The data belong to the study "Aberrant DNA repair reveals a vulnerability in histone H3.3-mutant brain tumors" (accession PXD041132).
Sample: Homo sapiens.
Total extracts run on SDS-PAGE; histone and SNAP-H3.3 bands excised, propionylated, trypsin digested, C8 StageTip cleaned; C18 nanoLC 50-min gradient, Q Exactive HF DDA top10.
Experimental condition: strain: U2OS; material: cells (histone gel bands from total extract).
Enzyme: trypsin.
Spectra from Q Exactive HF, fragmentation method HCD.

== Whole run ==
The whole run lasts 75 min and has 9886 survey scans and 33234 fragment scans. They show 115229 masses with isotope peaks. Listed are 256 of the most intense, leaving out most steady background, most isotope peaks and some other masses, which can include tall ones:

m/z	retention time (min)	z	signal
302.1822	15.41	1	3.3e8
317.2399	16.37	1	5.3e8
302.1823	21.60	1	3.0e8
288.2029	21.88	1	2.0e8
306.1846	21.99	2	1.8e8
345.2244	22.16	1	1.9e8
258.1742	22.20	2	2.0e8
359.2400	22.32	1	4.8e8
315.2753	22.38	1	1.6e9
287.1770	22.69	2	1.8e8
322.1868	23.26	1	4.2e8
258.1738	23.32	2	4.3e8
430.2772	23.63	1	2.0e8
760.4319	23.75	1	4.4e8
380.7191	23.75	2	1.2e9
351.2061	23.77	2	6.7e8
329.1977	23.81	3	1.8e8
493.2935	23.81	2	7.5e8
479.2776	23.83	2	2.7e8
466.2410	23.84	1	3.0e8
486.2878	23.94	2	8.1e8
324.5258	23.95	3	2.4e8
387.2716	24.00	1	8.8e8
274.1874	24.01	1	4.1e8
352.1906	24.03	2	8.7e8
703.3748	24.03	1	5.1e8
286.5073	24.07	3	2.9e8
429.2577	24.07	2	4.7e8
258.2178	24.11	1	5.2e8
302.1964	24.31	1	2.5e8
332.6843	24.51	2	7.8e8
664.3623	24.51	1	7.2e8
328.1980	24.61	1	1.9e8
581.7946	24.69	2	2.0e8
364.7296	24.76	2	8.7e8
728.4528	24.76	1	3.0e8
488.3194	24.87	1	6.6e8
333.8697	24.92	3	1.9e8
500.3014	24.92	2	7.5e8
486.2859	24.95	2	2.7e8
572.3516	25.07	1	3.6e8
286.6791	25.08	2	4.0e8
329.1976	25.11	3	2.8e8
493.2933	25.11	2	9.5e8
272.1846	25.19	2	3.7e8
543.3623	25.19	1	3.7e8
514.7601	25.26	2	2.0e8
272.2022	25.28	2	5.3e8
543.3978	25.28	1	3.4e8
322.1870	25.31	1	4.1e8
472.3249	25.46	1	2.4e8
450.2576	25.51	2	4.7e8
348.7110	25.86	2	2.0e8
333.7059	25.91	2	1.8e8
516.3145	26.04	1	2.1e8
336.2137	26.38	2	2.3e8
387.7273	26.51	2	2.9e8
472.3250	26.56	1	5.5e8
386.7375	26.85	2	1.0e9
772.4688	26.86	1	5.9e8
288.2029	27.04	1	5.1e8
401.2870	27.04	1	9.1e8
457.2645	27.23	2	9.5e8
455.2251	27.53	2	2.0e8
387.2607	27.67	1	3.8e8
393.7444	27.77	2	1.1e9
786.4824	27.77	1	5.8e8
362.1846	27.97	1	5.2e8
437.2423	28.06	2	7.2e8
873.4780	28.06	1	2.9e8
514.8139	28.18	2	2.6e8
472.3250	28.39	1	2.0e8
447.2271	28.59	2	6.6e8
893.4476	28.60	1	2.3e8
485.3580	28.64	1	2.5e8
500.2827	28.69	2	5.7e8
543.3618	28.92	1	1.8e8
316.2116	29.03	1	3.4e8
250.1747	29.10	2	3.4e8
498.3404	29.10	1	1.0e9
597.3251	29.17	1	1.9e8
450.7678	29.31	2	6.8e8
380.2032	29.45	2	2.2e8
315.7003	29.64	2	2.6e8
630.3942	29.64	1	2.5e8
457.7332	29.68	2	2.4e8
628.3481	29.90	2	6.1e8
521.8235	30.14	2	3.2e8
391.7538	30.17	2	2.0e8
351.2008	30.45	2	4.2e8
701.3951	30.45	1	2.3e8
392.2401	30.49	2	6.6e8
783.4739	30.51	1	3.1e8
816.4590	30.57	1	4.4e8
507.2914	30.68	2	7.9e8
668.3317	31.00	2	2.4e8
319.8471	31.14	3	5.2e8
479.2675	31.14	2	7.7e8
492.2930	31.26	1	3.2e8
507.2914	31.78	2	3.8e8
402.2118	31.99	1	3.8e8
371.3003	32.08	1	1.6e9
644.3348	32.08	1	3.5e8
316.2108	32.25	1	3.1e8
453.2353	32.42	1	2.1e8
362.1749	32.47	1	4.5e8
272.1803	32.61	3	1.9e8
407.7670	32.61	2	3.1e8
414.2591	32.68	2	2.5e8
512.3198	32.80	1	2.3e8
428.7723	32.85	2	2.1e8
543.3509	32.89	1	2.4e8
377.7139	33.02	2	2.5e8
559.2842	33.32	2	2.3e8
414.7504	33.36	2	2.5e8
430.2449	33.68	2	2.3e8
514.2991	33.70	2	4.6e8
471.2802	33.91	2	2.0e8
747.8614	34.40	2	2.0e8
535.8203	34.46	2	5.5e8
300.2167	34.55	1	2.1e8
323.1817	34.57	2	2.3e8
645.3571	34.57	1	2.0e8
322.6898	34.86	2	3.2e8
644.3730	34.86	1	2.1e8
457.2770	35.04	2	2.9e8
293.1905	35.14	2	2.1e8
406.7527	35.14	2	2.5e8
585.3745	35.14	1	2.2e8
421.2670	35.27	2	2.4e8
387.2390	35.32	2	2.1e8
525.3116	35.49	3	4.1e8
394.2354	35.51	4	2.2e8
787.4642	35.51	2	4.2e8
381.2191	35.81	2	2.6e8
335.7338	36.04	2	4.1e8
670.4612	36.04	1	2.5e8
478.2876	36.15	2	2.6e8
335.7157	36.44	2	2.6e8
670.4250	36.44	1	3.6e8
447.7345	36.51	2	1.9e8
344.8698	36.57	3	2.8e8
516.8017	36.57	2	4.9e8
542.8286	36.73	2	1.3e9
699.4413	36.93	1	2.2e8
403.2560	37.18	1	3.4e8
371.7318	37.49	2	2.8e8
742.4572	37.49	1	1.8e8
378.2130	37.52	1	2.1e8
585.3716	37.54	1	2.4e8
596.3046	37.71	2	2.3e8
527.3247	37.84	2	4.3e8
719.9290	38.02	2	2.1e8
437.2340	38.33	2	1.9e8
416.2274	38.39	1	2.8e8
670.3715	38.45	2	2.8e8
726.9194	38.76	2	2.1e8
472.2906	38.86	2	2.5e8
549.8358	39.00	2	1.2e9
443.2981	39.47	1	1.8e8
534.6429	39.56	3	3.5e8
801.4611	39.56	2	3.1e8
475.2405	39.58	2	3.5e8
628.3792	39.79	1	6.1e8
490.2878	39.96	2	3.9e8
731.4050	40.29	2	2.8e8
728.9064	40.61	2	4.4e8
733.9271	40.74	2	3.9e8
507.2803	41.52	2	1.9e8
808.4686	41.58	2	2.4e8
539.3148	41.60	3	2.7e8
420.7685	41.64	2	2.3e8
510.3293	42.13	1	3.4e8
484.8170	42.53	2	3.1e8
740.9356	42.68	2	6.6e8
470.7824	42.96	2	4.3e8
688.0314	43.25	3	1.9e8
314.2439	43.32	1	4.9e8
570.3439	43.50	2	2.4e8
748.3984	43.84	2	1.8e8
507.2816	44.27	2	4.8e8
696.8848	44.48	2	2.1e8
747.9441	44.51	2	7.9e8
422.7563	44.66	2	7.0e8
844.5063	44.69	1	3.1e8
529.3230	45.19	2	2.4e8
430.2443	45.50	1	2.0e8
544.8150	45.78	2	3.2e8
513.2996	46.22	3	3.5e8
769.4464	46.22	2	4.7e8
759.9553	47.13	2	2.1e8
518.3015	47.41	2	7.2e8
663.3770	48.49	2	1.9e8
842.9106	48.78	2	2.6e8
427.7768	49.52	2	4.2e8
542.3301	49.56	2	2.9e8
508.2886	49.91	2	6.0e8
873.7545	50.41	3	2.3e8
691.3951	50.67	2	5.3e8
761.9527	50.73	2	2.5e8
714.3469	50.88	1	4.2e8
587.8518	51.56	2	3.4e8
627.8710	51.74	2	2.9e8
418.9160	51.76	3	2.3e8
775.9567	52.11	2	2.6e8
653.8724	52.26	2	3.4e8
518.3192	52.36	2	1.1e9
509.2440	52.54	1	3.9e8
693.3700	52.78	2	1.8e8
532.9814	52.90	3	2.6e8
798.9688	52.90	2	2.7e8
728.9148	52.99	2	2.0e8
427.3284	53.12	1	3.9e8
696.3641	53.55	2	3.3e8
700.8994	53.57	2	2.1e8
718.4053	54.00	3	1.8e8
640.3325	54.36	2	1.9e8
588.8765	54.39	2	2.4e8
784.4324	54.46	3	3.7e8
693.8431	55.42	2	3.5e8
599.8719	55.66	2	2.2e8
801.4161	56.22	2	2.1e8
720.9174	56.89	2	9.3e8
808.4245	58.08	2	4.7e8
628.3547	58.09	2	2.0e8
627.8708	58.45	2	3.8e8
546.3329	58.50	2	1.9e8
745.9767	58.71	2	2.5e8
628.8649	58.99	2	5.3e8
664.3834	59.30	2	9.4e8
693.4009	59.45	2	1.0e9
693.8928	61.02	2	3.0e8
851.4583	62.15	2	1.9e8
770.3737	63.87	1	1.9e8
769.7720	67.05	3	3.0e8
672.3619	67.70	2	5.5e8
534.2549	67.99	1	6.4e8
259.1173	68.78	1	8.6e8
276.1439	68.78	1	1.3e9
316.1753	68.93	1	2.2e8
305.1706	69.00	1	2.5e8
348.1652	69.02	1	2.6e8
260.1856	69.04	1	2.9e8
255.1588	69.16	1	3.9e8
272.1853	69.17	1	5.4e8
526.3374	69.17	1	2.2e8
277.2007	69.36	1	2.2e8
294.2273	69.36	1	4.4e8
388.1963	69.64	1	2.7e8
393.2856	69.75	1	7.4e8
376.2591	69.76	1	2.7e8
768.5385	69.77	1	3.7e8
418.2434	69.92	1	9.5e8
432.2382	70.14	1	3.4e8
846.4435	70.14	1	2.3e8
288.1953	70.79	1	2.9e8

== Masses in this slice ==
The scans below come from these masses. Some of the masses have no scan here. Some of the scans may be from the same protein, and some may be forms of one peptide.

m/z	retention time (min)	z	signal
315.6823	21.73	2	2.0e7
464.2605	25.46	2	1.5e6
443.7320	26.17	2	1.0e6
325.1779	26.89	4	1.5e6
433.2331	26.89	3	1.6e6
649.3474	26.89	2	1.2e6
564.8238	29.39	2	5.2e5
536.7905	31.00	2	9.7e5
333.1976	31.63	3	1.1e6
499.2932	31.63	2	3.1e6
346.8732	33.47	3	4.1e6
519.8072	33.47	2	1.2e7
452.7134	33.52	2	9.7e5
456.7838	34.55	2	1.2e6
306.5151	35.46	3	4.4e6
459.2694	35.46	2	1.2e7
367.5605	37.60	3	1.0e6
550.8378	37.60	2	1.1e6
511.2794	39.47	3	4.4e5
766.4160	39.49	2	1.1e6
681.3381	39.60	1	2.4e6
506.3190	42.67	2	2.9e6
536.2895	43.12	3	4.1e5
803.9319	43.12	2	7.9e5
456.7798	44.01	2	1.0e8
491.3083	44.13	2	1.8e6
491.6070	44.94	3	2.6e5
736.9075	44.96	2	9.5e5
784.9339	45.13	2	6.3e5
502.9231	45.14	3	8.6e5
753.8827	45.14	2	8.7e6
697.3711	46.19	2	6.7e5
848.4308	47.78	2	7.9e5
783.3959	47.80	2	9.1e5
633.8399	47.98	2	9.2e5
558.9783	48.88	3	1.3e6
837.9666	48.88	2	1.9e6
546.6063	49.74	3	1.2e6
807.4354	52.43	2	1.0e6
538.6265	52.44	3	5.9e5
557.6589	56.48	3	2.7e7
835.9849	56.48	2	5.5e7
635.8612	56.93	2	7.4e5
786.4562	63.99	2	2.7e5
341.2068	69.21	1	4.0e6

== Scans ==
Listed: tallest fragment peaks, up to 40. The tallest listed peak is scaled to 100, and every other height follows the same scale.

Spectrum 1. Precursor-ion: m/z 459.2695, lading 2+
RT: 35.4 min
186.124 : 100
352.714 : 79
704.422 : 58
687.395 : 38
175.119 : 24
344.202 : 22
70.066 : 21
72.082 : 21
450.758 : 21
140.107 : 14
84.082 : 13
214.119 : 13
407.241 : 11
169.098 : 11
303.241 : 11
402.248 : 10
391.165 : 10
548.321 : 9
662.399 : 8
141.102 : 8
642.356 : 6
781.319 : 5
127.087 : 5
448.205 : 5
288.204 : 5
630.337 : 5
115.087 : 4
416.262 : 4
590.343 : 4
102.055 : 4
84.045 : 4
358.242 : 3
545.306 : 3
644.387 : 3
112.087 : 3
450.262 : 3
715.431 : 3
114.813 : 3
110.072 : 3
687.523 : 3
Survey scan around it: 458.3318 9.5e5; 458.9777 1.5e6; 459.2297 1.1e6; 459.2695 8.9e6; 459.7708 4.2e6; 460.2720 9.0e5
Proposed peptide: NVPYRIR, 0.85
Peaks accounted for:
70.066: imm. P
72.082: imm. V
112.087: imm. R-NH3
175.119: y(1)
186.124: a(2)
214.119: b(2)
288.204: y(2)
344.202: y(5)-NH3++
352.714: y(5)++
402.248: y(6)++
450.262: precursor-H2O++
450.758: precursor-NH3++
590.343: y(4)-NH3
630.337: b(5)
687.395: y(5)-NH3
704.422: y(5)

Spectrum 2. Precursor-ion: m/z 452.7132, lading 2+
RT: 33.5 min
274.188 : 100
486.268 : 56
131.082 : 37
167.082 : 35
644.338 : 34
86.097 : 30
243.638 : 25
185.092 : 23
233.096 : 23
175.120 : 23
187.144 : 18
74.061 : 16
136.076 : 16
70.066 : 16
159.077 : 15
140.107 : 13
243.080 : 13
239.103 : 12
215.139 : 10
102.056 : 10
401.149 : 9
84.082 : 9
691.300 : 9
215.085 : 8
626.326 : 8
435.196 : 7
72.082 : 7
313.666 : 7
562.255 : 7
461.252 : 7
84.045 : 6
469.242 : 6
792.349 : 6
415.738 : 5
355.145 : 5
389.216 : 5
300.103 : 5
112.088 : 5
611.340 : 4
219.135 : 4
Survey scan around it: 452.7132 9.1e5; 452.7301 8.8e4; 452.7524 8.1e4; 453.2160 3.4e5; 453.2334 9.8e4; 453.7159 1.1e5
Proposed peptide: EMGTPDVR, 0.99
Peaks accounted for:
70.066: imm. P
72.082: imm. V
74.061: imm. T
84.045: imm. E-H2O
102.056: a(1)
112.088: imm. R-NH3
131.082: internal GT-CO
159.077: internal GT
175.120: y(1)
233.096: a(2)
243.080: b(2)-H2O
243.638: y(4)++
274.188: y(2)
300.103: b(3)-H2O
313.666: y(6)-H2O++
389.216: y(3)
401.149: b(4)-H2O
469.242: y(4)-NH3
486.268: y(4)
626.326: y(6)-H2O
644.338: y(6)

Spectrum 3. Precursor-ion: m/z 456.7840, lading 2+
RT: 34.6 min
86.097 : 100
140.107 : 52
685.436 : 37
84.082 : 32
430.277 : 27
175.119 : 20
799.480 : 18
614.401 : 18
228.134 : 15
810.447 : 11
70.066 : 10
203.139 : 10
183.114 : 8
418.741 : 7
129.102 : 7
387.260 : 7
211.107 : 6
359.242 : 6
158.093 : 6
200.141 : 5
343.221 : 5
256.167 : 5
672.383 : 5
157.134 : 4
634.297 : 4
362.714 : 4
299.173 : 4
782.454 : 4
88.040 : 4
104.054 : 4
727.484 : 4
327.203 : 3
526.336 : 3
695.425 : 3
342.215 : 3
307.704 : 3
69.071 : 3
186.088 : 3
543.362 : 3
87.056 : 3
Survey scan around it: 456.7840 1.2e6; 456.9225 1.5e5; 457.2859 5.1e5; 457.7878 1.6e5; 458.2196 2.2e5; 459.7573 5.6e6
Proposed peptide: INAK(prop)AK(prop)R, 0.90
Peaks accounted for:
86.097: imm. L/I
87.056: imm. N
158.093: y(1)-NH3
175.119: y(1)
186.088: internal NA
200.141: a(2)
211.107: b(2)-NH3
228.134: b(2)
256.167: internal AK(prop)
299.173: b(3)
307.704: y(4)++
327.203: internal AK(prop)A
342.215: y(2)-NH3
343.221: y(5)++
359.242: y(2)
430.277: y(3)
614.401: y(4)
685.436: y(5)
782.454: y(6)-NH3
799.480: y(6)

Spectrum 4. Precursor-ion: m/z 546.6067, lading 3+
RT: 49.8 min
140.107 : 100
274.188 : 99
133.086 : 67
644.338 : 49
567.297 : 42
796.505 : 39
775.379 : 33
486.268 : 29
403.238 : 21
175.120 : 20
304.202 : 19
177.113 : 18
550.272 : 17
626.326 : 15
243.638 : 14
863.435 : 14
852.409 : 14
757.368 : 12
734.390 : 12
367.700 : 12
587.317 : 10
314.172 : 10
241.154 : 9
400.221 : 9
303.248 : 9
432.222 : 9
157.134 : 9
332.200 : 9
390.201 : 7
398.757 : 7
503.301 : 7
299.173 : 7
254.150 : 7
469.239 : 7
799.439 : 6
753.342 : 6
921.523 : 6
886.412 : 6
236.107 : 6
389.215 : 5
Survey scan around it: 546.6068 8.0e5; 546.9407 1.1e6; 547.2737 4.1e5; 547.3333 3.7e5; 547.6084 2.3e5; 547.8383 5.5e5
Compared with scan 2, this peptide measures about 733.39 Da heavier. Shared peaks include scan 2's y(1), y(2), y(3), y(4), y(4)++ and y(6).
Proposed peptide: (prop)-KFAM(ox)K(prop)EMGTPDVR, 0.50; else K(prop)FAM(ox)K(prop)EMGTPDVR, 0.40
Same sequence; the site is what is uncertain.
Peaks accounted for (best match):
157.134: a(1)
175.120: y(1)
243.638: y(4)++
274.188: y(2)
304.202: a(2)
314.172: internal K(prop)E
332.200: b(2)
367.700: b(5)++
389.215: y(3)
403.238: b(3)
432.222: b(6)++
469.239: y(4)-NH3
486.268: y(4)
550.272: b(4)
587.317: y(5)
626.326: y(6)-H2O
644.338: y(6)
734.390: b(5)
757.368: y(7)-H2O
775.379: y(7)
799.439: b(6)-CH4SO
863.435: b(6)
886.412: y(8)-H2O

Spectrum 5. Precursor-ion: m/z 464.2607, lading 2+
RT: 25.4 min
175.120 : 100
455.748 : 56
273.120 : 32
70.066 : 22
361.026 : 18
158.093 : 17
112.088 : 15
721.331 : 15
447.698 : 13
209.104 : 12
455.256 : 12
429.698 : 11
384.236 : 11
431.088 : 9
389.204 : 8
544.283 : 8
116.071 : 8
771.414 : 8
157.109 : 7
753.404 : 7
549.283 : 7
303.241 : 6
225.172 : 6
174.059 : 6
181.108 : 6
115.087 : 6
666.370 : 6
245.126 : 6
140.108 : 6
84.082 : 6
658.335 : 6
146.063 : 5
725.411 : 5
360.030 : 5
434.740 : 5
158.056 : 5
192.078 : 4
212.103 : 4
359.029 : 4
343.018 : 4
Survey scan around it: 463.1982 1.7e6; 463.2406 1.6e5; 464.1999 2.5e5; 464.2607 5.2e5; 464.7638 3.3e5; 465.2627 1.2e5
Proposed peptide: RLNPNASR, 0.99
Peaks accounted for:
70.066: imm. P
112.088: imm. R-NH3
157.109: y(1)-H2O
158.093: y(1)-NH3
175.120: y(1)
212.103: internal NP
245.126: y(2)-NH3
273.120: internal NAS
384.236: b(3)
455.256: precursor-H2O++
455.748: precursor-NH3++
544.283: y(5)
658.335: y(6)
666.370: b(6)
725.411: a(7)
753.404: b(7)
771.414: y(7)

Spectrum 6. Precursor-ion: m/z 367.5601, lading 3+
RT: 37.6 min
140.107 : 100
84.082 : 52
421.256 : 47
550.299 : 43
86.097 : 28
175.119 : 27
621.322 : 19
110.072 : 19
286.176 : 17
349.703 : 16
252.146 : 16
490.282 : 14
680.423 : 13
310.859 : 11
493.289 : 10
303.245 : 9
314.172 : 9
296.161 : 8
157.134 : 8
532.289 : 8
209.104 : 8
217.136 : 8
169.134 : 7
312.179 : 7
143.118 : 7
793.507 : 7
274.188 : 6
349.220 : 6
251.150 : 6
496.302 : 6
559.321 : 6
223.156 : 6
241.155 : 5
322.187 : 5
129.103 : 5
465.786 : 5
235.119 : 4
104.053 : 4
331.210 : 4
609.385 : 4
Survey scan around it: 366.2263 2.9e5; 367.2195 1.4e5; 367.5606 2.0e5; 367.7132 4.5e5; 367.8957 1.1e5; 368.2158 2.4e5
Proposed peptide: VAHLALK(prop)HR, 0.90
Peaks accounted for:
86.097: imm. L/I
110.072: imm. H
143.118: a(2)
175.119: y(1)
310.859: y(7)+++
312.179: y(2)
322.187: internal AHL
421.256: b(4)
465.786: y(7)++
496.302: y(3)
609.385: y(4)
680.423: y(5)
793.507: y(6)

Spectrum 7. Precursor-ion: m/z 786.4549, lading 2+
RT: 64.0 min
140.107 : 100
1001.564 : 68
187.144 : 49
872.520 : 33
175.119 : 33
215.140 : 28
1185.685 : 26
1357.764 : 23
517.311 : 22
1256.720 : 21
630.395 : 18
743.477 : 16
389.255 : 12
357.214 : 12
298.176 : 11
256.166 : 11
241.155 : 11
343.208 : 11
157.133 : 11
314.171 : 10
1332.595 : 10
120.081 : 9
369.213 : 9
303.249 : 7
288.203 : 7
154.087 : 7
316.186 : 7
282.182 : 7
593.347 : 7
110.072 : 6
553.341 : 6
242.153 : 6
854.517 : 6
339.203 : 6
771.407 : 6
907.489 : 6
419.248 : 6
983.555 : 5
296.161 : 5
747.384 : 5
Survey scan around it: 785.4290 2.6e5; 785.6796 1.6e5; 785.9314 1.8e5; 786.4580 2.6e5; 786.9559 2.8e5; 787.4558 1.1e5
Proposed peptide: TLTAK(prop)EELLQTLR, 0.90
Peaks accounted for:
175.119: y(1)
187.144: a(2)
215.140: b(2)
256.166: internal AK(prop)
288.203: y(2)
296.161: internal K(prop)E-H2O
298.176: b(3)-H2O
314.171: internal K(prop)E
316.186: b(3)
339.203: internal TAK(prop)-H2O
357.214: internal TAK(prop)
369.213: b(4)-H2O
389.255: y(3)
517.311: y(4)
553.341: b(5)-H2O
593.347: y(9)++
630.395: y(5)
743.477: y(6)
854.517: y(7)-H2O
872.520: y(7)
983.555: y(8)-H2O
1001.564: y(8)
1185.685: y(9)
1256.720: y(10)
1357.764: y(11)

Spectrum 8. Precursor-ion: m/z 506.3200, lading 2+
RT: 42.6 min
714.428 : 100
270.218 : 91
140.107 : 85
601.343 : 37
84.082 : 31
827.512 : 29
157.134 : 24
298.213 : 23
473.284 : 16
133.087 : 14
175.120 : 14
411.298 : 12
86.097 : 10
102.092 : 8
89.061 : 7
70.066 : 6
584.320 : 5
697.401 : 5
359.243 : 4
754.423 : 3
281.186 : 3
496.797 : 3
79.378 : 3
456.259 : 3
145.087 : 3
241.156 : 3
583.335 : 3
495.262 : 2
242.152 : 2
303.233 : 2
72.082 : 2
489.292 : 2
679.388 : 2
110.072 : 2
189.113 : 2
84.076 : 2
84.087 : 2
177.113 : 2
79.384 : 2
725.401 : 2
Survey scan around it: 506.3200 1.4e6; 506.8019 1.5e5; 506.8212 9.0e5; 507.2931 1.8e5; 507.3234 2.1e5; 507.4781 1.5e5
Proposed peptide: K(prop)LLQNK(prop)R, 0.85
Peaks accounted for:
86.097: imm. L/I
157.134: a(1)
175.120: y(1)
242.152: internal LQ
270.218: a(2)
281.186: b(2)-NH3
298.213: b(2)
359.243: y(2)
411.298: b(3)
456.259: y(3)-NH3
473.284: y(3)
583.335: y(4)-H2O
584.320: y(4)-NH3
601.343: y(4)
697.401: y(5)-NH3
714.428: y(5)
827.512: y(6)

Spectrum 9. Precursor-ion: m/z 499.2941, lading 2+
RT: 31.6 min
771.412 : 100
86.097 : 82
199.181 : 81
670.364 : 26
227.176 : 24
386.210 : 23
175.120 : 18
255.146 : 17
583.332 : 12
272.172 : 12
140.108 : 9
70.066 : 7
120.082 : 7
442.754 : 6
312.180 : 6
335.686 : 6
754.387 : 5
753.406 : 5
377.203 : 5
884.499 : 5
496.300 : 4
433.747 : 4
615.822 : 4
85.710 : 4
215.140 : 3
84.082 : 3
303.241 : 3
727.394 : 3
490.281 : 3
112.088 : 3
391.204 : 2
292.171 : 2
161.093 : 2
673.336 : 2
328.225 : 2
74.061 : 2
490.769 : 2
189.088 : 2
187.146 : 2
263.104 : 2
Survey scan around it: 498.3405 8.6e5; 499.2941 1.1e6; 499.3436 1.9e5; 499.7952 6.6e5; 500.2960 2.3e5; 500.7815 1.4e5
Proposed peptide: LITSSK(prop)HR, 0.90
Peaks accounted for:
74.061: imm. T
86.097: imm. L/I
112.088: imm. R-NH3
161.093: internal TS-CO
175.120: y(1)
187.146: internal IT-CO
189.088: internal TS
199.181: a(2)
215.140: internal IT
227.176: b(2)
292.171: y(4)++
312.180: y(2)
328.225: b(3)
335.686: y(5)++
377.203: y(6)-H2O++
386.210: y(6)++
433.747: y(7)-H2O++
442.754: y(7)++
496.300: y(3)
583.332: y(4)
670.364: y(5)
753.406: y(6)-H2O
754.387: y(6)-NH3
771.412: y(6)
884.499: y(7)

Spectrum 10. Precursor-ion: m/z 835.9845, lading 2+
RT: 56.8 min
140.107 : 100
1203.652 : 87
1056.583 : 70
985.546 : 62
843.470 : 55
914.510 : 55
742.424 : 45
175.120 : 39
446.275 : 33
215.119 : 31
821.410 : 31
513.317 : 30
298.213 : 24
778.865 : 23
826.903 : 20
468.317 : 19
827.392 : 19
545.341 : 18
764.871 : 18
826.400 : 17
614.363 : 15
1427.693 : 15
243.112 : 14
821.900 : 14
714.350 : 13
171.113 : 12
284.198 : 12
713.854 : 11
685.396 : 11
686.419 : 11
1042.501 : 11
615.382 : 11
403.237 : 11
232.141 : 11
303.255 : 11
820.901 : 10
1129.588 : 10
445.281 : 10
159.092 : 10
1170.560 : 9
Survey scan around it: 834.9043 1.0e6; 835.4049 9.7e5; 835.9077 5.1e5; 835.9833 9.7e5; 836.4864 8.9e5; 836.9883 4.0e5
Proposed peptide: AVLK(prop)FAAATGATPIAGR, 0.90
Peaks accounted for:
171.113: b(2)
175.120: y(1)
232.141: y(2)
284.198: b(3)
298.213: internal LK(prop)
403.237: internal K(prop)FA
445.281: internal LK(prop)F
468.317: b(4)
513.317: y(5)
614.363: y(6)
615.382: b(5)
685.396: y(7)
686.419: b(6)
742.424: y(8)
843.470: y(9)
914.510: y(10)
985.546: y(11)
1056.583: y(12)
1203.652: y(13)

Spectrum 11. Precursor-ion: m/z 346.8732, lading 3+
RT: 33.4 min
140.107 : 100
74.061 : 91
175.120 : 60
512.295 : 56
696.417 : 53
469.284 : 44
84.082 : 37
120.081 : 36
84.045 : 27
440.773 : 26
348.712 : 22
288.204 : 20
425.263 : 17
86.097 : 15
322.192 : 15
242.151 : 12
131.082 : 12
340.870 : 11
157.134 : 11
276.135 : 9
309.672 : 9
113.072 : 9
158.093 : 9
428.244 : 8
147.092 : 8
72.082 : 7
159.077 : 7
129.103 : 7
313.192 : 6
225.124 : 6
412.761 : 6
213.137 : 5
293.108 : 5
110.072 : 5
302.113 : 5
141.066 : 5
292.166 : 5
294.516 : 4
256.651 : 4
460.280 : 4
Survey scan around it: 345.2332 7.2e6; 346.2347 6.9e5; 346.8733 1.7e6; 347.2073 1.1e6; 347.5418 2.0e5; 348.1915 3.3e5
Proposed peptide: TGK(prop)K(prop)SHLR, 0.90
Peaks accounted for:
74.061: a(1)
86.097: imm. L/I
110.072: imm. H
131.082: a(2)
141.066: b(2)-H2O
158.093: y(1)-NH3
159.077: b(2)
175.120: y(1)
213.137: y(3)++
242.151: internal GK(prop)
256.651: y(4)++
288.204: y(2)
313.192: y(7)+++
340.870: precursor-H2O+++
348.712: y(5)++
425.263: y(3)
440.773: y(6)++
460.280: y(7)-H2O++
469.284: y(7)++
512.295: y(4)
696.417: y(5)

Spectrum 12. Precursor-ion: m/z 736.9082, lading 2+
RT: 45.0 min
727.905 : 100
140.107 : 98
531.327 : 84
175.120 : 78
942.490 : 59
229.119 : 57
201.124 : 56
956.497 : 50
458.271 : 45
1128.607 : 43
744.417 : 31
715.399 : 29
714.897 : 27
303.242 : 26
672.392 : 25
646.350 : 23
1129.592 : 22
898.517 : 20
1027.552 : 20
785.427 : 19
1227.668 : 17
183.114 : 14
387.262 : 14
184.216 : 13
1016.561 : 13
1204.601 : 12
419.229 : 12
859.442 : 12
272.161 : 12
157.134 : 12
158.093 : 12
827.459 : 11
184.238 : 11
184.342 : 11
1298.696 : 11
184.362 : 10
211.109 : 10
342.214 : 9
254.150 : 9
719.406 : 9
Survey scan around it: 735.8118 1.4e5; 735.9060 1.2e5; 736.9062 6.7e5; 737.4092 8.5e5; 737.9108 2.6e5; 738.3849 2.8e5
Proposed peptide: EVVTEIRDK(prop)ATR, 0.90
Peaks accounted for:
158.093: y(1)-NH3
175.120: y(1)
201.124: a(2)
211.109: b(2)-H2O
229.119: b(2)
458.271: y(7)++
531.327: y(4)
646.350: y(5)
672.392: y(11)++
727.905: precursor-H2O++
785.427: y(6)-NH3
827.459: b(7)
898.517: y(7)-NH3
942.490: b(8)
1027.552: y(8)-NH3
1128.607: y(9)-NH3
1227.668: y(10)-NH3
1298.696: b(11)

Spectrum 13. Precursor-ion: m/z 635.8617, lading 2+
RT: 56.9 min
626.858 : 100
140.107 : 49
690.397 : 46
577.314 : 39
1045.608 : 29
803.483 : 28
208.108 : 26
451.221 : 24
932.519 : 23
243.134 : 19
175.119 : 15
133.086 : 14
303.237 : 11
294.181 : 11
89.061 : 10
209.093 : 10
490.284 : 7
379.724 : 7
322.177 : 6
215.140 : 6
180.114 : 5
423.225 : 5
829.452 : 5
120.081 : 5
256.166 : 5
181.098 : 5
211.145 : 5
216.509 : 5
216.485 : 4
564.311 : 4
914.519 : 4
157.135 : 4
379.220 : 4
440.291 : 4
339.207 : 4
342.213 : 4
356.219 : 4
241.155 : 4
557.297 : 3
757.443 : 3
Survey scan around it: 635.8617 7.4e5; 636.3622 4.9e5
Proposed peptide: QPIELLSMK(prop)R, 0.90
Peaks accounted for:
175.119: y(1)
208.108: b(2)-H2O
209.093: b(2)-NH3
211.145: internal PI
215.140: internal IE-CO
243.134: internal IE
322.177: b(3)-NH3
339.207: b(3)
342.213: y(2)-NH3
356.219: internal IEL
451.221: b(4)-NH3
490.284: y(3)
577.314: y(4)
626.858: precursor-H2O++
690.397: y(5)
803.483: y(6)
914.519: y(7)-H2O
932.519: y(7)
1045.608: y(8)

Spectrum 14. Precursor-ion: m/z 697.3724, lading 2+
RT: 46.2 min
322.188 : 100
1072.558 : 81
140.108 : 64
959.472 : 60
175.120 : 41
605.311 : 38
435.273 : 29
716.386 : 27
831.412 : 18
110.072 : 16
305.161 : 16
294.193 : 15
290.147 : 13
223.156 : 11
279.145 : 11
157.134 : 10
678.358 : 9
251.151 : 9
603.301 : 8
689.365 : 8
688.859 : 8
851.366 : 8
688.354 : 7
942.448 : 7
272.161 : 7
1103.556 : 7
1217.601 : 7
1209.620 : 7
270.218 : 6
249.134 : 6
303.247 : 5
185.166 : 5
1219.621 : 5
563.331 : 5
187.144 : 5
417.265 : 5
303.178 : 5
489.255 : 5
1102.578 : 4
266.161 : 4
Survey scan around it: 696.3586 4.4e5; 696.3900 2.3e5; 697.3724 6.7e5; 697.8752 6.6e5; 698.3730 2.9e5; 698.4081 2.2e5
Proposed peptide: K(prop)HIQDLNWQR, 0.75; else (prop)-KHIQDLNWQR, 0.15
Same sequence; the site is what is uncertain.
Peaks accounted for (best match):
110.072: imm. H
157.134: a(1)
175.120: y(1)
223.156: internal HI-CO
251.151: internal HI
294.193: a(2)
303.178: y(2)
305.161: b(2)-NH3
322.188: b(2)
417.265: b(3)-H2O
435.273: b(3)
489.255: y(3)
563.331: b(4)
603.301: y(4)
605.311: y(9)++
678.358: b(5)
688.859: precursor-NH3++
689.365: precursor-NH3++ 13C
716.386: y(5)
831.412: y(6)
942.448: y(7)-NH3
959.472: y(7)
1072.558: y(8)
1209.620: y(9)
1219.621: b(9)

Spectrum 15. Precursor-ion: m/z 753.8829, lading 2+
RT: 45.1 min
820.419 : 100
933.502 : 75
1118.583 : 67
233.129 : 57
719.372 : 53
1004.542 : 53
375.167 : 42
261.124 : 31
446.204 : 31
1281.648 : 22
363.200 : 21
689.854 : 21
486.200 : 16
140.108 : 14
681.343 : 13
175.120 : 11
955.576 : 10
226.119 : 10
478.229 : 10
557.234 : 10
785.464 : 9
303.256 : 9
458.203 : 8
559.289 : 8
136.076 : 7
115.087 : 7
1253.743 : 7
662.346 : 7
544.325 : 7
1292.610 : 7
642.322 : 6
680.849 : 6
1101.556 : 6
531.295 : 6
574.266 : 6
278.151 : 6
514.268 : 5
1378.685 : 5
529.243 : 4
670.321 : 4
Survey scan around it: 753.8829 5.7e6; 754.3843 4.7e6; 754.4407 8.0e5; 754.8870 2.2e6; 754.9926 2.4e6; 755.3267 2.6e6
Proposed peptide: GAPYNALTGK(prop)DSTR, 0.90
Peaks accounted for:
136.076: imm. Y
175.120: y(1)
226.119: b(3)
233.129: internal PY-CO
261.124: internal PY
363.200: y(3)
375.167: internal PYN
446.204: internal APYN
478.229: y(4)
486.200: b(5)-NH3
557.234: b(6)-NH3
559.289: internal PYNAL
574.266: b(6)
662.346: y(5)
670.321: b(7)-NH3
680.849: y(12)-H2O++
681.343: y(12)-NH3++
689.854: y(12)++
719.372: y(6)
820.419: y(7)
933.502: y(8)
1004.542: y(9)
1101.556: y(10)-NH3
1118.583: y(10)
1281.648: y(11)

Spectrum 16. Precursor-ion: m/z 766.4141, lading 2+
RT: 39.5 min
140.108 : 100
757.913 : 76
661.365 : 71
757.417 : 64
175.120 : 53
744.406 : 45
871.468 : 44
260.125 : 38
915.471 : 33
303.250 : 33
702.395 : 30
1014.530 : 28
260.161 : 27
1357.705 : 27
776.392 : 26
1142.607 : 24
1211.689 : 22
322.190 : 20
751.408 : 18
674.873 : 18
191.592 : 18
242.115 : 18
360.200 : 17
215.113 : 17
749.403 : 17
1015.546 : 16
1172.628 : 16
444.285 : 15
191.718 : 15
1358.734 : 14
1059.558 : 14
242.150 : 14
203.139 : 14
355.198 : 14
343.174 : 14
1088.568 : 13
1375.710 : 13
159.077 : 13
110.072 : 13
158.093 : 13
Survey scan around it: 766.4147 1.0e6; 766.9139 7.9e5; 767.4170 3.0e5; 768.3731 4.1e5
Proposed peptide: SATLQVRDSTLGAGR, 0.99
Peaks accounted for:
158.093: y(1)-NH3
159.077: b(2)
175.120: y(1)
215.113: y(2)-NH3
242.115: b(3)-H2O
242.150: internal LQ
260.125: b(3)
343.174: y(4)-NH3
355.198: b(4)-H2O
360.200: y(4)
661.365: y(7)
757.417: precursor-H2O++
757.913: precursor-H2O++ 13C
776.392: y(8)
871.468: b(8)
915.471: y(9)-NH3
1014.530: y(10)-NH3
1172.628: b(11)
1357.705: b(14)

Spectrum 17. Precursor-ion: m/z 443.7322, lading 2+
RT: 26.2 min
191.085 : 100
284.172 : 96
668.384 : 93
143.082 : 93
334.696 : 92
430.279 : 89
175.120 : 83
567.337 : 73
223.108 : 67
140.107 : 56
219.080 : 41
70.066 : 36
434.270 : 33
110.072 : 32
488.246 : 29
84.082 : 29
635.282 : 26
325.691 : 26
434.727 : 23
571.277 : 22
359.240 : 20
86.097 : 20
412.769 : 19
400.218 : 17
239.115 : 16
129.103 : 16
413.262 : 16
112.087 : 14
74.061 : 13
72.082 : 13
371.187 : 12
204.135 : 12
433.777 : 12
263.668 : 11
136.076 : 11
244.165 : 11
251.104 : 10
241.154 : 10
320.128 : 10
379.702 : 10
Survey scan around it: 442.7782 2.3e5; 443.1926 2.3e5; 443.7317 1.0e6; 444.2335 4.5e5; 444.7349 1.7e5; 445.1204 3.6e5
Proposed peptide: SMTHAK(prop)R, 0.90
Peaks accounted for:
74.061: imm. T
110.072: imm. H
112.087: imm. R-NH3
175.120: y(1)
191.085: a(2)
219.080: b(2)
239.115: internal TH
284.172: y(4)++
320.128: b(3)
325.691: y(5)-H2O++
334.696: y(5)++
359.240: y(2)
400.218: y(6)++
430.279: y(3)
434.727: precursor-H2O++
567.337: y(4)
668.384: y(5)

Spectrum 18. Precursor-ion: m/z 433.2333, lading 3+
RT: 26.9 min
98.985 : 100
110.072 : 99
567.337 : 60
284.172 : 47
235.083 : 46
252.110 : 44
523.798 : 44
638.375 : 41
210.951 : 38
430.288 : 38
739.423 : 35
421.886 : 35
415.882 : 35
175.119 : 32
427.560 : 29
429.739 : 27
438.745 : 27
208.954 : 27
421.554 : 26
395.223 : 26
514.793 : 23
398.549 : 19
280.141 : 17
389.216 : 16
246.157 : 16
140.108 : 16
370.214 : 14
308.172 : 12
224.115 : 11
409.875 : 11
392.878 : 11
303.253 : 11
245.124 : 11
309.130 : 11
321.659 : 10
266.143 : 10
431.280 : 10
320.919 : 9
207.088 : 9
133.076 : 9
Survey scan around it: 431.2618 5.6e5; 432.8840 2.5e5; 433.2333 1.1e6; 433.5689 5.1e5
Proposed peptide: NHGIHTAHK(prop)AR, 0.90
Peaks accounted for:
110.072: imm. H
175.119: y(1)
224.115: a(2)
235.083: b(2)-NH3
246.157: y(2)
252.110: b(2)
280.141: b(5)++
284.172: y(4)++
308.172: internal HGI
309.130: b(3)
321.659: b(6)-H2O++
370.214: y(6)++
395.223: y(10)+++
427.560: precursor-NH3+++
429.739: y(7)-H2O++
438.745: y(7)++
514.793: y(9)-H2O++
523.798: y(9)++
567.337: y(4)
638.375: y(5)
739.423: y(6)

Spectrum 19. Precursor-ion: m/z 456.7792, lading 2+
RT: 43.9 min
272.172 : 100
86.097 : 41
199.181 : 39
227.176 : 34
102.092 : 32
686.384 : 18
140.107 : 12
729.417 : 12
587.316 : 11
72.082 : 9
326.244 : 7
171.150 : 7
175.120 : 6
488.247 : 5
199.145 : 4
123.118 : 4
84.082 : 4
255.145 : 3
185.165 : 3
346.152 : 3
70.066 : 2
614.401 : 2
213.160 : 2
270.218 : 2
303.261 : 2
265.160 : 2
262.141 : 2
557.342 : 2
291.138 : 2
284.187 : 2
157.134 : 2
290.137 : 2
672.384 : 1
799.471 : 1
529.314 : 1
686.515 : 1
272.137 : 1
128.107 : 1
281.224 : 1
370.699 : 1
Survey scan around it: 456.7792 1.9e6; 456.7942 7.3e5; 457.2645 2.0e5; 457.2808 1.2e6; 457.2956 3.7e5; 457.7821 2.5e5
Proposed peptide: LLVVTDPR, 0.99
Peaks accounted for:
70.066: imm. P
72.082: imm. V
86.097: imm. L/I
171.150: internal VV-CO
175.120: y(1)
185.165: internal LV-CO
199.145: internal VV
199.181: a(2)
213.160: internal LV
227.176: b(2)
255.145: y(2)-NH3
272.172: y(2)
326.244: b(3)
488.247: y(4)
587.316: y(5)
686.384: y(6)
799.471: y(7)

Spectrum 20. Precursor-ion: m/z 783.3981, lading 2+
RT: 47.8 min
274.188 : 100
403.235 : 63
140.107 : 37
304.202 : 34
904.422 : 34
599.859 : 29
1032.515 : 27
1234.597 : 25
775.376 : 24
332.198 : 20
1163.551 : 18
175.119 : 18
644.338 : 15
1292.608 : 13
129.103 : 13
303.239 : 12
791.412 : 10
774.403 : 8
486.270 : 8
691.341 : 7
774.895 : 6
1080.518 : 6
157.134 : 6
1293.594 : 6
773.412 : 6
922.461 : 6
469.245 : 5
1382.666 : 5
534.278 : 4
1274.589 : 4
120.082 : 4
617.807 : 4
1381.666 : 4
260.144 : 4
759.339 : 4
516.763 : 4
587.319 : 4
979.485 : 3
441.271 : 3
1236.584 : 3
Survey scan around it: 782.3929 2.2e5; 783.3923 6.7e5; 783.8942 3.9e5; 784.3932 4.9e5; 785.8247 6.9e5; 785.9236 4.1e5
Compared with scan 2, this peptide measures about 661.37 Da heavier. The peaks in common include that scan's y(1), y(2), y(4) and y(6).
Proposed peptide: K(prop)FAMKEMGTPDVR, 0.65; else (prop)-KFAMKEMGTPDVR, 0.25
Same sequence; the site is what is uncertain.
Peaks accounted for (best match):
120.082: imm. F
157.134: a(1)
175.119: y(1)
260.144: internal MK
274.188: y(2)
304.202: a(2)
332.198: b(2)
403.235: b(3)
469.245: y(4)-NH3
486.270: y(4)
516.763: y(9)++
534.278: b(4)
587.319: y(5)
617.807: y(11)++
644.338: y(6)
691.341: y(12)++
773.412: b(6)-H2O
774.403: precursor-H2O++
774.895: precursor-NH3++
775.376: y(7)
791.412: b(6)
904.422: y(8)
922.461: b(7)
979.485: b(8)
1032.515: y(9)
1080.518: b(9)
1163.551: y(10)
1234.597: y(11)
1274.589: b(11)-H2O
1292.608: b(11)
1381.666: y(12)
1382.666: y(12) 13C

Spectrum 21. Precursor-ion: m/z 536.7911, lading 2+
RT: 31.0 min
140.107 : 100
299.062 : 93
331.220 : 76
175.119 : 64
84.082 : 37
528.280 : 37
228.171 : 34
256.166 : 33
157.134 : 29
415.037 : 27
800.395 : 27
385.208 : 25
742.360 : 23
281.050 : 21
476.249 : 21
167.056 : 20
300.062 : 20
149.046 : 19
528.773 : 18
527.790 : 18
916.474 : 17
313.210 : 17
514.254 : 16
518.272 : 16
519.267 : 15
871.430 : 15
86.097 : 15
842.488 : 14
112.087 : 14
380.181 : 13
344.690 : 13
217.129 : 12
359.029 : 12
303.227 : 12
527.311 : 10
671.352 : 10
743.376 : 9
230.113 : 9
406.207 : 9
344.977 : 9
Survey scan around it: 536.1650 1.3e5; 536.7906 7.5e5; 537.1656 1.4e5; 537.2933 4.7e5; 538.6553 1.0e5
Proposed peptide: K(prop)AEELDRR, 0.80
Peaks accounted for:
86.097: imm. L/I
112.087: imm. R-NH3
157.134: a(1)
175.119: y(1)
228.171: a(2)
256.166: b(2)
313.210: y(2)-H2O
331.220: y(2)
344.690: y(5)++
385.208: b(3)
514.254: b(4)
527.790: precursor-H2O++
528.280: precursor-NH3++
671.352: y(5)-NH3
742.360: b(6)
800.395: y(6)-NH3
871.430: y(7)-NH3

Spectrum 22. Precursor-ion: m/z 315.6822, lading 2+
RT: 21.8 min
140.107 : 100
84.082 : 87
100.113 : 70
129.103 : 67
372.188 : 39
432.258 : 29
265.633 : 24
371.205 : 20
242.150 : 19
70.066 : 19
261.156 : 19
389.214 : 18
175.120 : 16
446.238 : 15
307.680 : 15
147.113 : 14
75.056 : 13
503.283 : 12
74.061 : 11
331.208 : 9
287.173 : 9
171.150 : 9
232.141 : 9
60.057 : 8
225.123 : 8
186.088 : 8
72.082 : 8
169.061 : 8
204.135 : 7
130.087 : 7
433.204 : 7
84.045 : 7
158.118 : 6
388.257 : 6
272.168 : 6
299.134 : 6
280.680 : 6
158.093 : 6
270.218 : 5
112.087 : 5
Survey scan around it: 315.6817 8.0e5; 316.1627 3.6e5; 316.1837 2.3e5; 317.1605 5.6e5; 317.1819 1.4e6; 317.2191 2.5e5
Proposed peptide: K(prop)GGAGGK, 0.80; else (prop)-KGGAGGK, 0.10
Same sequence; the site is what is uncertain.
Peaks accounted for (best match):
84.082: imm. K-NH3
129.103: y(1)-H2O
130.087: y(1)-NH3
147.113: y(1)
204.135: y(2)
225.123: b(2)-NH3
242.150: b(2)
261.156: y(3)
372.188: y(5)-NH3
389.214: y(5)
446.238: y(6)

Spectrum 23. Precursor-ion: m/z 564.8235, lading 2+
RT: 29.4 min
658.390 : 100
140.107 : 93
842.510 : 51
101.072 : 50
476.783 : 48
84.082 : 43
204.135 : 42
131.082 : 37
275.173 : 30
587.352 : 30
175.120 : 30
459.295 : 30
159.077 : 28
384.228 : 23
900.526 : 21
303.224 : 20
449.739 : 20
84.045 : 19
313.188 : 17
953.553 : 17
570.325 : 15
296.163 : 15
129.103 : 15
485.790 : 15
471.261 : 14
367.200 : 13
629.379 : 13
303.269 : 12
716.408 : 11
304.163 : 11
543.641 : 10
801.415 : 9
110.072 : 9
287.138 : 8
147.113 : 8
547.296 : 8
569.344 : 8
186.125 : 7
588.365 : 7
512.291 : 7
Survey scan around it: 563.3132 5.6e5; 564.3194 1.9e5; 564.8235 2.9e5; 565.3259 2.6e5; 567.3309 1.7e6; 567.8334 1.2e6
Proposed peptide: SAQK(prop)AQK(prop)AGK, 0.90
Peaks accounted for:
84.045: imm. Q-NH3
84.082: imm. K-NH3
101.072: imm. Q
129.103: y(1)-H2O
131.082: a(2)
147.113: y(1)
159.077: b(2)
186.125: y(2)-H2O
204.135: y(2)
275.173: y(3)
287.138: b(3)
313.188: internal QK(prop)
384.228: internal AQK(prop)
459.295: y(4)
471.261: b(4)
485.790: y(8)++
570.325: y(5)-NH3
587.352: y(5)
658.390: y(6)
842.510: y(7)
953.553: y(8)-NH3

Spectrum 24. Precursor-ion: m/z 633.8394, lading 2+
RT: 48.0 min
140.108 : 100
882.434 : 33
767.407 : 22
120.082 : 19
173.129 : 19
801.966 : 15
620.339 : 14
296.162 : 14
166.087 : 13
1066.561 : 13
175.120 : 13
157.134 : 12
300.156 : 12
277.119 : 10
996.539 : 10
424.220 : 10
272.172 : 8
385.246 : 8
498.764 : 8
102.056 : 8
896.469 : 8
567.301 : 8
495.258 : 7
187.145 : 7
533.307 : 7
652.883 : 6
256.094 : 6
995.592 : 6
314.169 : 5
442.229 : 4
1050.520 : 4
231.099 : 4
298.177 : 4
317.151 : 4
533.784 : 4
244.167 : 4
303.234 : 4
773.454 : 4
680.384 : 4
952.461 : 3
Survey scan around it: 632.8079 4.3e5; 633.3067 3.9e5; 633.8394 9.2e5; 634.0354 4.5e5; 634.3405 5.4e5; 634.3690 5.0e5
Proposed peptide: SLK(prop)DFSSSK(prop)R, 0.90
Peaks accounted for:
120.082: imm. F
173.129: a(2)
175.120: y(1)
385.246: b(3)
533.307: y(4)
533.784: y(8)++
620.339: y(5)
767.407: y(6)
882.434: y(7)
1066.561: y(8)

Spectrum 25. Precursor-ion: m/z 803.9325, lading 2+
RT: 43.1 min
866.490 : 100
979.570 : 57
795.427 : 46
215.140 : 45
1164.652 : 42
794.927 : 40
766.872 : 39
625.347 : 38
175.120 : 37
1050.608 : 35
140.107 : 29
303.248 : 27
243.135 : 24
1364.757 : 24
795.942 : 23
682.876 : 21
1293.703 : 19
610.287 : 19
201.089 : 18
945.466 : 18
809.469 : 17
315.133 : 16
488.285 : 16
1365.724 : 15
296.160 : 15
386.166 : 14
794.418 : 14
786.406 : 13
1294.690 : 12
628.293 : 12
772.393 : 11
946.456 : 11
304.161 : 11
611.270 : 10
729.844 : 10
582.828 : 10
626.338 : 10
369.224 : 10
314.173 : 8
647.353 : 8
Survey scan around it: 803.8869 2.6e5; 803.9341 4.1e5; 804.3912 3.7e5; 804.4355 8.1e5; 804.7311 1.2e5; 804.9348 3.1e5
Proposed peptide: EIAENALGK(prop)HK(prop)ER, 0.90
Peaks accounted for:
175.120: y(1)
201.089: internal AE
215.140: a(2)
243.135: b(2)
296.160: b(3)-H2O
304.161: y(2)
314.173: b(3)
315.133: internal AEN
386.166: internal AENA
488.285: y(3)
582.828: y(9)++
610.287: b(6)-H2O
611.270: b(6)-NH3
625.347: y(4)
628.293: b(6)
647.353: y(10)++
682.876: y(11)++
794.927: precursor-H2O++
795.427: precursor-NH3++
809.469: y(5)
866.490: y(6)
979.570: y(7)
1050.608: y(8)
1164.652: y(9)
1293.703: y(10)
1364.757: y(11)

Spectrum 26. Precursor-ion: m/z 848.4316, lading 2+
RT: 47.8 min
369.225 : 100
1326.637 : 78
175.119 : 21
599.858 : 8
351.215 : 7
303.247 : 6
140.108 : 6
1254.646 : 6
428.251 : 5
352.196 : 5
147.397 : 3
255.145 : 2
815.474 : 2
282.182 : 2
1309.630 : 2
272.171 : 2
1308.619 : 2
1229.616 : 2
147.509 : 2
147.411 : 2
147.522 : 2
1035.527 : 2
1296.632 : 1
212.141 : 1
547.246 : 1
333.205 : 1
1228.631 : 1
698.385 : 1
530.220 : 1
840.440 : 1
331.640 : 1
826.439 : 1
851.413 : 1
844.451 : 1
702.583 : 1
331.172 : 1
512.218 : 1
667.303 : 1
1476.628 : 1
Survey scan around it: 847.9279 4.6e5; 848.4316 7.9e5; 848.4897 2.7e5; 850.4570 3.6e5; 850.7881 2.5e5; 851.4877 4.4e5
Proposed peptide: SSRSEIK(prop)GFYDPPR as its M+1 isotope, 0.90
Peaks accounted for:
175.119: y(1)
255.145: y(2)-NH3
272.171: y(2)
331.172: b(3)
351.215: y(3)-H2O
352.196: y(3)-NH3
369.225: y(3)
530.220: b(5)-NH3
547.246: b(5)
826.439: b(7)-H2O
844.451: b(7)
851.413: y(7)
1035.527: y(8)
1308.619: b(11)-H2O
1309.630: b(11)-H2O 13C
1326.637: b(11)

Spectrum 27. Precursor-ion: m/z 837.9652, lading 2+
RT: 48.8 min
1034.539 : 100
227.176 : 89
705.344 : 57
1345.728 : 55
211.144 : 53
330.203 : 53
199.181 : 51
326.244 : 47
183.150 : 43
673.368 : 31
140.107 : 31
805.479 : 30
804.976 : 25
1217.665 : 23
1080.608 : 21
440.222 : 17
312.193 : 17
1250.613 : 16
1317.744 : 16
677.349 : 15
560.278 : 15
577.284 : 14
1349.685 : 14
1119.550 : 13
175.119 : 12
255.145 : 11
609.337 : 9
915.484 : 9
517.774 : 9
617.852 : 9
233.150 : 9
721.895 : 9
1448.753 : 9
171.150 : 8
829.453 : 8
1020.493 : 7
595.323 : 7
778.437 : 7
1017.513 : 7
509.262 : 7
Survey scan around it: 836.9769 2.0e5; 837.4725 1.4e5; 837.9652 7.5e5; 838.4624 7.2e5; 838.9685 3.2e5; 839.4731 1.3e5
Compared with scan 19, the neutral mass is about 762.37 Da heavier. Shared peaks include scan 19's b(2) and b(3). Shifted by that mass: that scan's y(2) to 1034.539 (y(9) here), y(4) to 1250.613 (y(11) here), y(5) to 1349.685 (y(12) here), y(6) to 1448.753 (y(13) here).
Proposed peptide: LLVVTDPRADHQPLT, 0.99
Peaks accounted for:
183.150: internal PL-CO
199.181: a(2)
211.144: internal PL
227.176: b(2)
233.150: y(2)
312.193: y(3)-H2O
326.244: b(3)
330.203: y(3)
509.262: y(9)-NH3++
517.774: y(9)++
577.284: internal PRADH
595.323: y(5)
609.337: b(11)++
673.368: b(12)++
705.344: internal PRADHQ
721.895: b(13)++
778.437: b(14)++
829.453: precursor-NH3++
1017.513: y(9)-NH3
1034.539: y(9)
1080.608: b(10)
1217.665: b(11)
1250.613: y(11)
1345.728: b(12)
1349.685: y(12)
1448.753: y(13)

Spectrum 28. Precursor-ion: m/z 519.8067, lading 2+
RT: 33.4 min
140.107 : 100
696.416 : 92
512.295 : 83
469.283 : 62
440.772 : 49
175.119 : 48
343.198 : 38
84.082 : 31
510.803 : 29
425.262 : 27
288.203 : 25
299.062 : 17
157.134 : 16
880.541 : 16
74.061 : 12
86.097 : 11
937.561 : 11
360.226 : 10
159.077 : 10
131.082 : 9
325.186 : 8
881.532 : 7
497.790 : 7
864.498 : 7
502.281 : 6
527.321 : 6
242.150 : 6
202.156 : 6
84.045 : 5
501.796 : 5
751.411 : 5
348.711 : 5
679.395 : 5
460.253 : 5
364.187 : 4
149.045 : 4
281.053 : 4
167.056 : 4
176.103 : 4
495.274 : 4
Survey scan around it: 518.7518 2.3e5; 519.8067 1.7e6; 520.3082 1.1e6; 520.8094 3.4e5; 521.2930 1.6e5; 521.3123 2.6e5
The same neutral mass as scan 11, at another charge and at about the same time. Recurring here: scan 11's y(1), y(2), y(3), y(4), y(5), y(5)++, y(6)++ and y(7)++.
Proposed peptide: TGK(prop)K(prop)SHLR, 0.90
Peaks accounted for:
74.061: a(1)
86.097: imm. L/I
131.082: a(2)
159.077: b(2)
175.119: y(1)
242.150: internal GK(prop)
288.203: y(2)
325.186: b(3)-H2O
343.198: b(3)
348.711: y(5)++
425.262: y(3)
440.772: y(6)++
469.283: y(7)++
510.803: precursor-H2O++
512.295: y(4)
527.321: b(4)
679.395: y(5)-NH3
696.416: y(5)
751.411: b(6)
864.498: b(7)
880.541: y(6)
937.561: y(7)

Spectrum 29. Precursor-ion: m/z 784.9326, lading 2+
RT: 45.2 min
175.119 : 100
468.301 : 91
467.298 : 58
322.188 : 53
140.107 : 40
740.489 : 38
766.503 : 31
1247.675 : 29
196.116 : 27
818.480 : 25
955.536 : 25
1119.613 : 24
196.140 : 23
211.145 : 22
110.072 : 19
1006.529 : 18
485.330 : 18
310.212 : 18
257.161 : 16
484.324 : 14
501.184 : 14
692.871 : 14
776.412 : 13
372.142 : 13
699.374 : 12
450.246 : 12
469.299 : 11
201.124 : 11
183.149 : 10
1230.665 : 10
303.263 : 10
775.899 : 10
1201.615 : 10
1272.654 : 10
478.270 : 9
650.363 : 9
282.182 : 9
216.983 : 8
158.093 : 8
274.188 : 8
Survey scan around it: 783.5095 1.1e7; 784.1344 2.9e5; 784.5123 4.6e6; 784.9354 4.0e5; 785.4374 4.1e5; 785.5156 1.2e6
Proposed peptide: K(prop)HQINIEK(prop)YQR, 0.90
Peaks accounted for:
110.072: imm. H
158.093: y(1)-NH3
175.119: y(1)
322.188: b(2)
450.246: b(3)
650.363: y(4)
692.871: y(10)++
776.412: precursor-NH3++
1006.529: y(7)
1119.613: y(8)
1247.675: y(9)

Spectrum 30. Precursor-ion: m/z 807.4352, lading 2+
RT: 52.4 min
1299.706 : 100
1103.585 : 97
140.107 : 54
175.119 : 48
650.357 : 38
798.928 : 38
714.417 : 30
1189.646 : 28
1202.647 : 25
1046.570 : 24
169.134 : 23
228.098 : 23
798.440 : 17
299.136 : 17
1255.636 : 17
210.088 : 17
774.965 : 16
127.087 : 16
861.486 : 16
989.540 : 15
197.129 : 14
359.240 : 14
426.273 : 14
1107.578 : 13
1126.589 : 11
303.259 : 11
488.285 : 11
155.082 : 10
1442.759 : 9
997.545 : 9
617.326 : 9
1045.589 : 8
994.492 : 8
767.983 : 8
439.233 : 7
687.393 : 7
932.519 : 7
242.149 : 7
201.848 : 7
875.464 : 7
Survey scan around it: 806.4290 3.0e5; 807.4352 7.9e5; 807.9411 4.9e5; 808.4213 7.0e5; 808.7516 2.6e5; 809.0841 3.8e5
Proposed peptide: GPPVRLFTEEELAR, 0.99
Peaks accounted for:
127.087: a(2)
155.082: b(2)
175.119: y(1)
359.240: y(3)
488.285: y(4)
617.326: y(5)
798.440: precursor-H2O++
798.928: precursor-NH3++
994.492: y(8)
997.545: b(9)
1107.578: y(9)
1126.589: b(10)
1255.636: b(11)
1442.759: y(12)-NH3

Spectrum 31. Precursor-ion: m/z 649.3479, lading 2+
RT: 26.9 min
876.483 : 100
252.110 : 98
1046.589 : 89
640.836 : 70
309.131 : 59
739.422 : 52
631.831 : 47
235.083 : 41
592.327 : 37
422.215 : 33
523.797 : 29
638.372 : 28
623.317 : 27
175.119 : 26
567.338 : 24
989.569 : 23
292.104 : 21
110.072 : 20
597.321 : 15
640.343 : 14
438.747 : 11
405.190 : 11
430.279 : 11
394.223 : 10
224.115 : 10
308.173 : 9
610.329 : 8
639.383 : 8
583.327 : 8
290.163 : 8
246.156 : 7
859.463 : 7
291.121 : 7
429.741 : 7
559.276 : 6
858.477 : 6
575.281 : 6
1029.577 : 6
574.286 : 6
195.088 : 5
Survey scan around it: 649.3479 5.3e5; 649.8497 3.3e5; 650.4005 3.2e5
The same neutral mass as scan 18, at another charge and at about the same time. The peaks in common include that scan's b(3), y(1), y(2), y(4), y(5), y(6), y(7)++ and y(9)++.
Proposed peptide: NHGIHTAHK(prop)AR, 0.90
Peaks accounted for:
110.072: imm. H
175.119: y(1)
195.088: internal HG
224.115: a(2)
235.083: b(2)-NH3
246.156: y(2)
252.110: b(2)
291.121: b(3)-H2O
292.104: b(3)-NH3
308.173: internal HGI
309.131: b(3)
394.223: a(4)
405.190: b(4)-NH3
422.215: b(4)
429.741: y(7)-H2O++
430.279: y(3)
438.747: y(7)++
523.797: y(9)++
559.276: b(5)
567.338: y(4)
583.327: y(10)-H2O++
592.327: y(10)++
638.372: y(5)
640.343: precursor-H2O++
640.836: precursor-NH3++
739.422: y(6)
858.477: y(7)-H2O
859.463: y(7)-NH3
876.483: y(7)
989.569: y(8)
1046.589: y(9)

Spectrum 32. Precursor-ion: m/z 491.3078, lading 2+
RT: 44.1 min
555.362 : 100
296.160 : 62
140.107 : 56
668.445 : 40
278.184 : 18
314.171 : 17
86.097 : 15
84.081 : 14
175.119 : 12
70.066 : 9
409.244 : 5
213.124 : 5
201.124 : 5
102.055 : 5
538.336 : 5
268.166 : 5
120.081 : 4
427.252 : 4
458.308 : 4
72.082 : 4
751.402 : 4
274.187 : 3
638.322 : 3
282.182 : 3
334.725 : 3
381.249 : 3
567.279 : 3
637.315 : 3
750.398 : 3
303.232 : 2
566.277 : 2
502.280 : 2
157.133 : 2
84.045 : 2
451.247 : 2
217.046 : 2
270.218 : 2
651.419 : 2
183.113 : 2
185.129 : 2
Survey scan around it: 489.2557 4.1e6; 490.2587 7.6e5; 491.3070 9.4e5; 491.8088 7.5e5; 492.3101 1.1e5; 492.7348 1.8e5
Proposed peptide: EK(prop)LPK(prop)VR, 0.90
Peaks accounted for:
70.066: imm. P
72.082: imm. V
84.045: imm. E-H2O
86.097: imm. L/I
102.055: a(1)
175.119: y(1)
274.187: y(2)
278.184: y(4)++
282.182: internal PK(prop)
296.160: b(2)-H2O
314.171: b(2)
334.725: y(5)++
381.249: internal PK(prop)V
409.244: b(3)-H2O
427.252: b(3)
458.308: y(3)
538.336: y(4)-NH3
555.362: y(4)
651.419: y(5)-NH3
668.445: y(5)

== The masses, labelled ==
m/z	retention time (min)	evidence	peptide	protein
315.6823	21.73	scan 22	K(prop)GGAGGK (site uncertain)	PDCD4
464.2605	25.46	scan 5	RLNPNASR	NOB1
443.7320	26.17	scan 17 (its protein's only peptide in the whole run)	SMTHAK(prop)R	ANLN (rests on one peptide)
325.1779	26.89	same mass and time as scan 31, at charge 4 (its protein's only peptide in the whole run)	NHGIHTAHK(prop)AR	ACP1 (rests on one peptide)
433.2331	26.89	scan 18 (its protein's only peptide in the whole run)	NHGIHTAHK(prop)AR	ACP1 (rests on one peptide)
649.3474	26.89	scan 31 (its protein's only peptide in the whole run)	NHGIHTAHK(prop)AR	ACP1 (rests on one peptide)
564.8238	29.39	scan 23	SAQK(prop)AQK(prop)AGK	EEF1A2
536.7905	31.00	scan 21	K(prop)AEELDRR (uncertain)	SCAMP3, if the peptide is right
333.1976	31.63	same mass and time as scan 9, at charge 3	LITSSK(prop)HR	MINPP1
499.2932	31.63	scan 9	LITSSK(prop)HR	MINPP1
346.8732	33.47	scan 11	TGK(prop)K(prop)SHLR	HS2ST1
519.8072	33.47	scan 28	TGK(prop)K(prop)SHLR	HS2ST1
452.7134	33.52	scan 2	EMGTPDVR	RPL31
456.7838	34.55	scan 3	INAK(prop)AK(prop)R	PDCD4
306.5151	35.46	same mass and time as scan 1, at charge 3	NVPYRIR	RPL31
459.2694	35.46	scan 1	NVPYRIR	RPL31
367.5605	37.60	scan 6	VAHLALK(prop)HR	PSMD4 (or a close relative)
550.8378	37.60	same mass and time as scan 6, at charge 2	VAHLALK(prop)HR	PSMD4 (or a close relative)
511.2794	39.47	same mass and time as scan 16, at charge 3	SATLQVRDSTLGAGR	NOB1
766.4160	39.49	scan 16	SATLQVRDSTLGAGR	NOB1
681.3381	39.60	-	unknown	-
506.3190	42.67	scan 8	K(prop)LLQNK(prop)R	SH3GLB1
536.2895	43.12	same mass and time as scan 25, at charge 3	EIAENALGK(prop)HK(prop)ER	HNRNPH3
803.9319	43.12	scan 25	EIAENALGK(prop)HK(prop)ER	HNRNPH3
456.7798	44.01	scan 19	LLVVTDPR	RPSA (or a close relative)
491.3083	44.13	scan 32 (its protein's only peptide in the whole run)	EK(prop)LPK(prop)VR	TANK (rests on one peptide)
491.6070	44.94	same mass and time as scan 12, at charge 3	EVVTEIRDK(prop)ATR	NOB1
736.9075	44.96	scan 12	EVVTEIRDK(prop)ATR	NOB1
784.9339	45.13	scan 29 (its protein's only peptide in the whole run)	K(prop)HQINIEK(prop)YQR	STX17 (rests on one peptide)
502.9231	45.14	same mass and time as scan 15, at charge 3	GAPYNALTGK(prop)DSTR	NENF
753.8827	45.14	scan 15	GAPYNALTGK(prop)DSTR	NENF
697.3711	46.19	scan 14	K(prop)HIQDLNWQR (site uncertain)	BCAS2
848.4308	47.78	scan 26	SSRSEIK(prop)GFYDPPR as its M+1 isotope	HNRNPH3
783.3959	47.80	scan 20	K(prop)FAMKEMGTPDVR (site uncertain)	RPL31
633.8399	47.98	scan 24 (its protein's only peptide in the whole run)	SLK(prop)DFSSSK(prop)R	STXBP1 (rests on one peptide)
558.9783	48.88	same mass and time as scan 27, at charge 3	LLVVTDPRADHQPLT	RPSA (or a close relative)
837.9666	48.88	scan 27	LLVVTDPRADHQPLT	RPSA (or a close relative)
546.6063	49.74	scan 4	(prop)-KFAM(ox)K(prop)EMGTPDVR (site uncertain)	RPL31
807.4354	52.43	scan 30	GPPVRLFTEEELAR	NENF
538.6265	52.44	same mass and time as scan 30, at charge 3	GPPVRLFTEEELAR	NENF
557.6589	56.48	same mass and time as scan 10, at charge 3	AVLK(prop)FAAATGATPIAGR	RPSA (or a close relative)
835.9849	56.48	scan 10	AVLK(prop)FAAATGATPIAGR	RPSA (or a close relative)
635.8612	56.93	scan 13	QPIELLSMK(prop)R	BCAS2
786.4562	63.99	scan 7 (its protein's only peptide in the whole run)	TLTAK(prop)EELLQTLR	CTU2 (rests on one peptide)
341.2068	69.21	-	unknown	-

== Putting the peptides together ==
- Scans 1, 2, 4 and 20: 3 peptides of Large ribosomal subunit protein eL31 (RPL31, P62899). These scans cover residues 51-63 and 79-85 of its 125 residues.
- Scans 3 and 22: 2 peptides of Programmed cell death protein 4 (PDCD4, Q53EL6). These scans cover residues 55-61 and 115-121 of its 469 residues.
- Scans 5, 12 and 16: 3 peptides of RNA-binding protein NOB1 (NOB1, Q9ULX3). These scans cover residues 32-43, 382-396 and 398-405 of its 412 residues.
- Scans 10, 19 and 27: 3 peptides of Small ribosomal subunit protein uS2 (RPSA, P08865). These scans cover residues 86-102 and 121-135 of its 295 residues. Each could also come from a close relative.
- Scans 13 and 14: 2 peptides of Pre-mRNA-splicing factor SPF27 (BCAS2, O75934). These scans cover residues 77-86 and 158-167 of its 225 residues.
- Scans 15 and 30: 2 peptides of Neudesin (NENF, Q9UMX5). These scans cover residues 41-54 and 85-98 of its 172 residues.
- Scans 25 and 26: 2 peptides of Heterogeneous nuclear ribonucleoprotein H3 (HNRNPH3, P31942). These scans cover residues 68-80 and 91-104 of its 346 residues.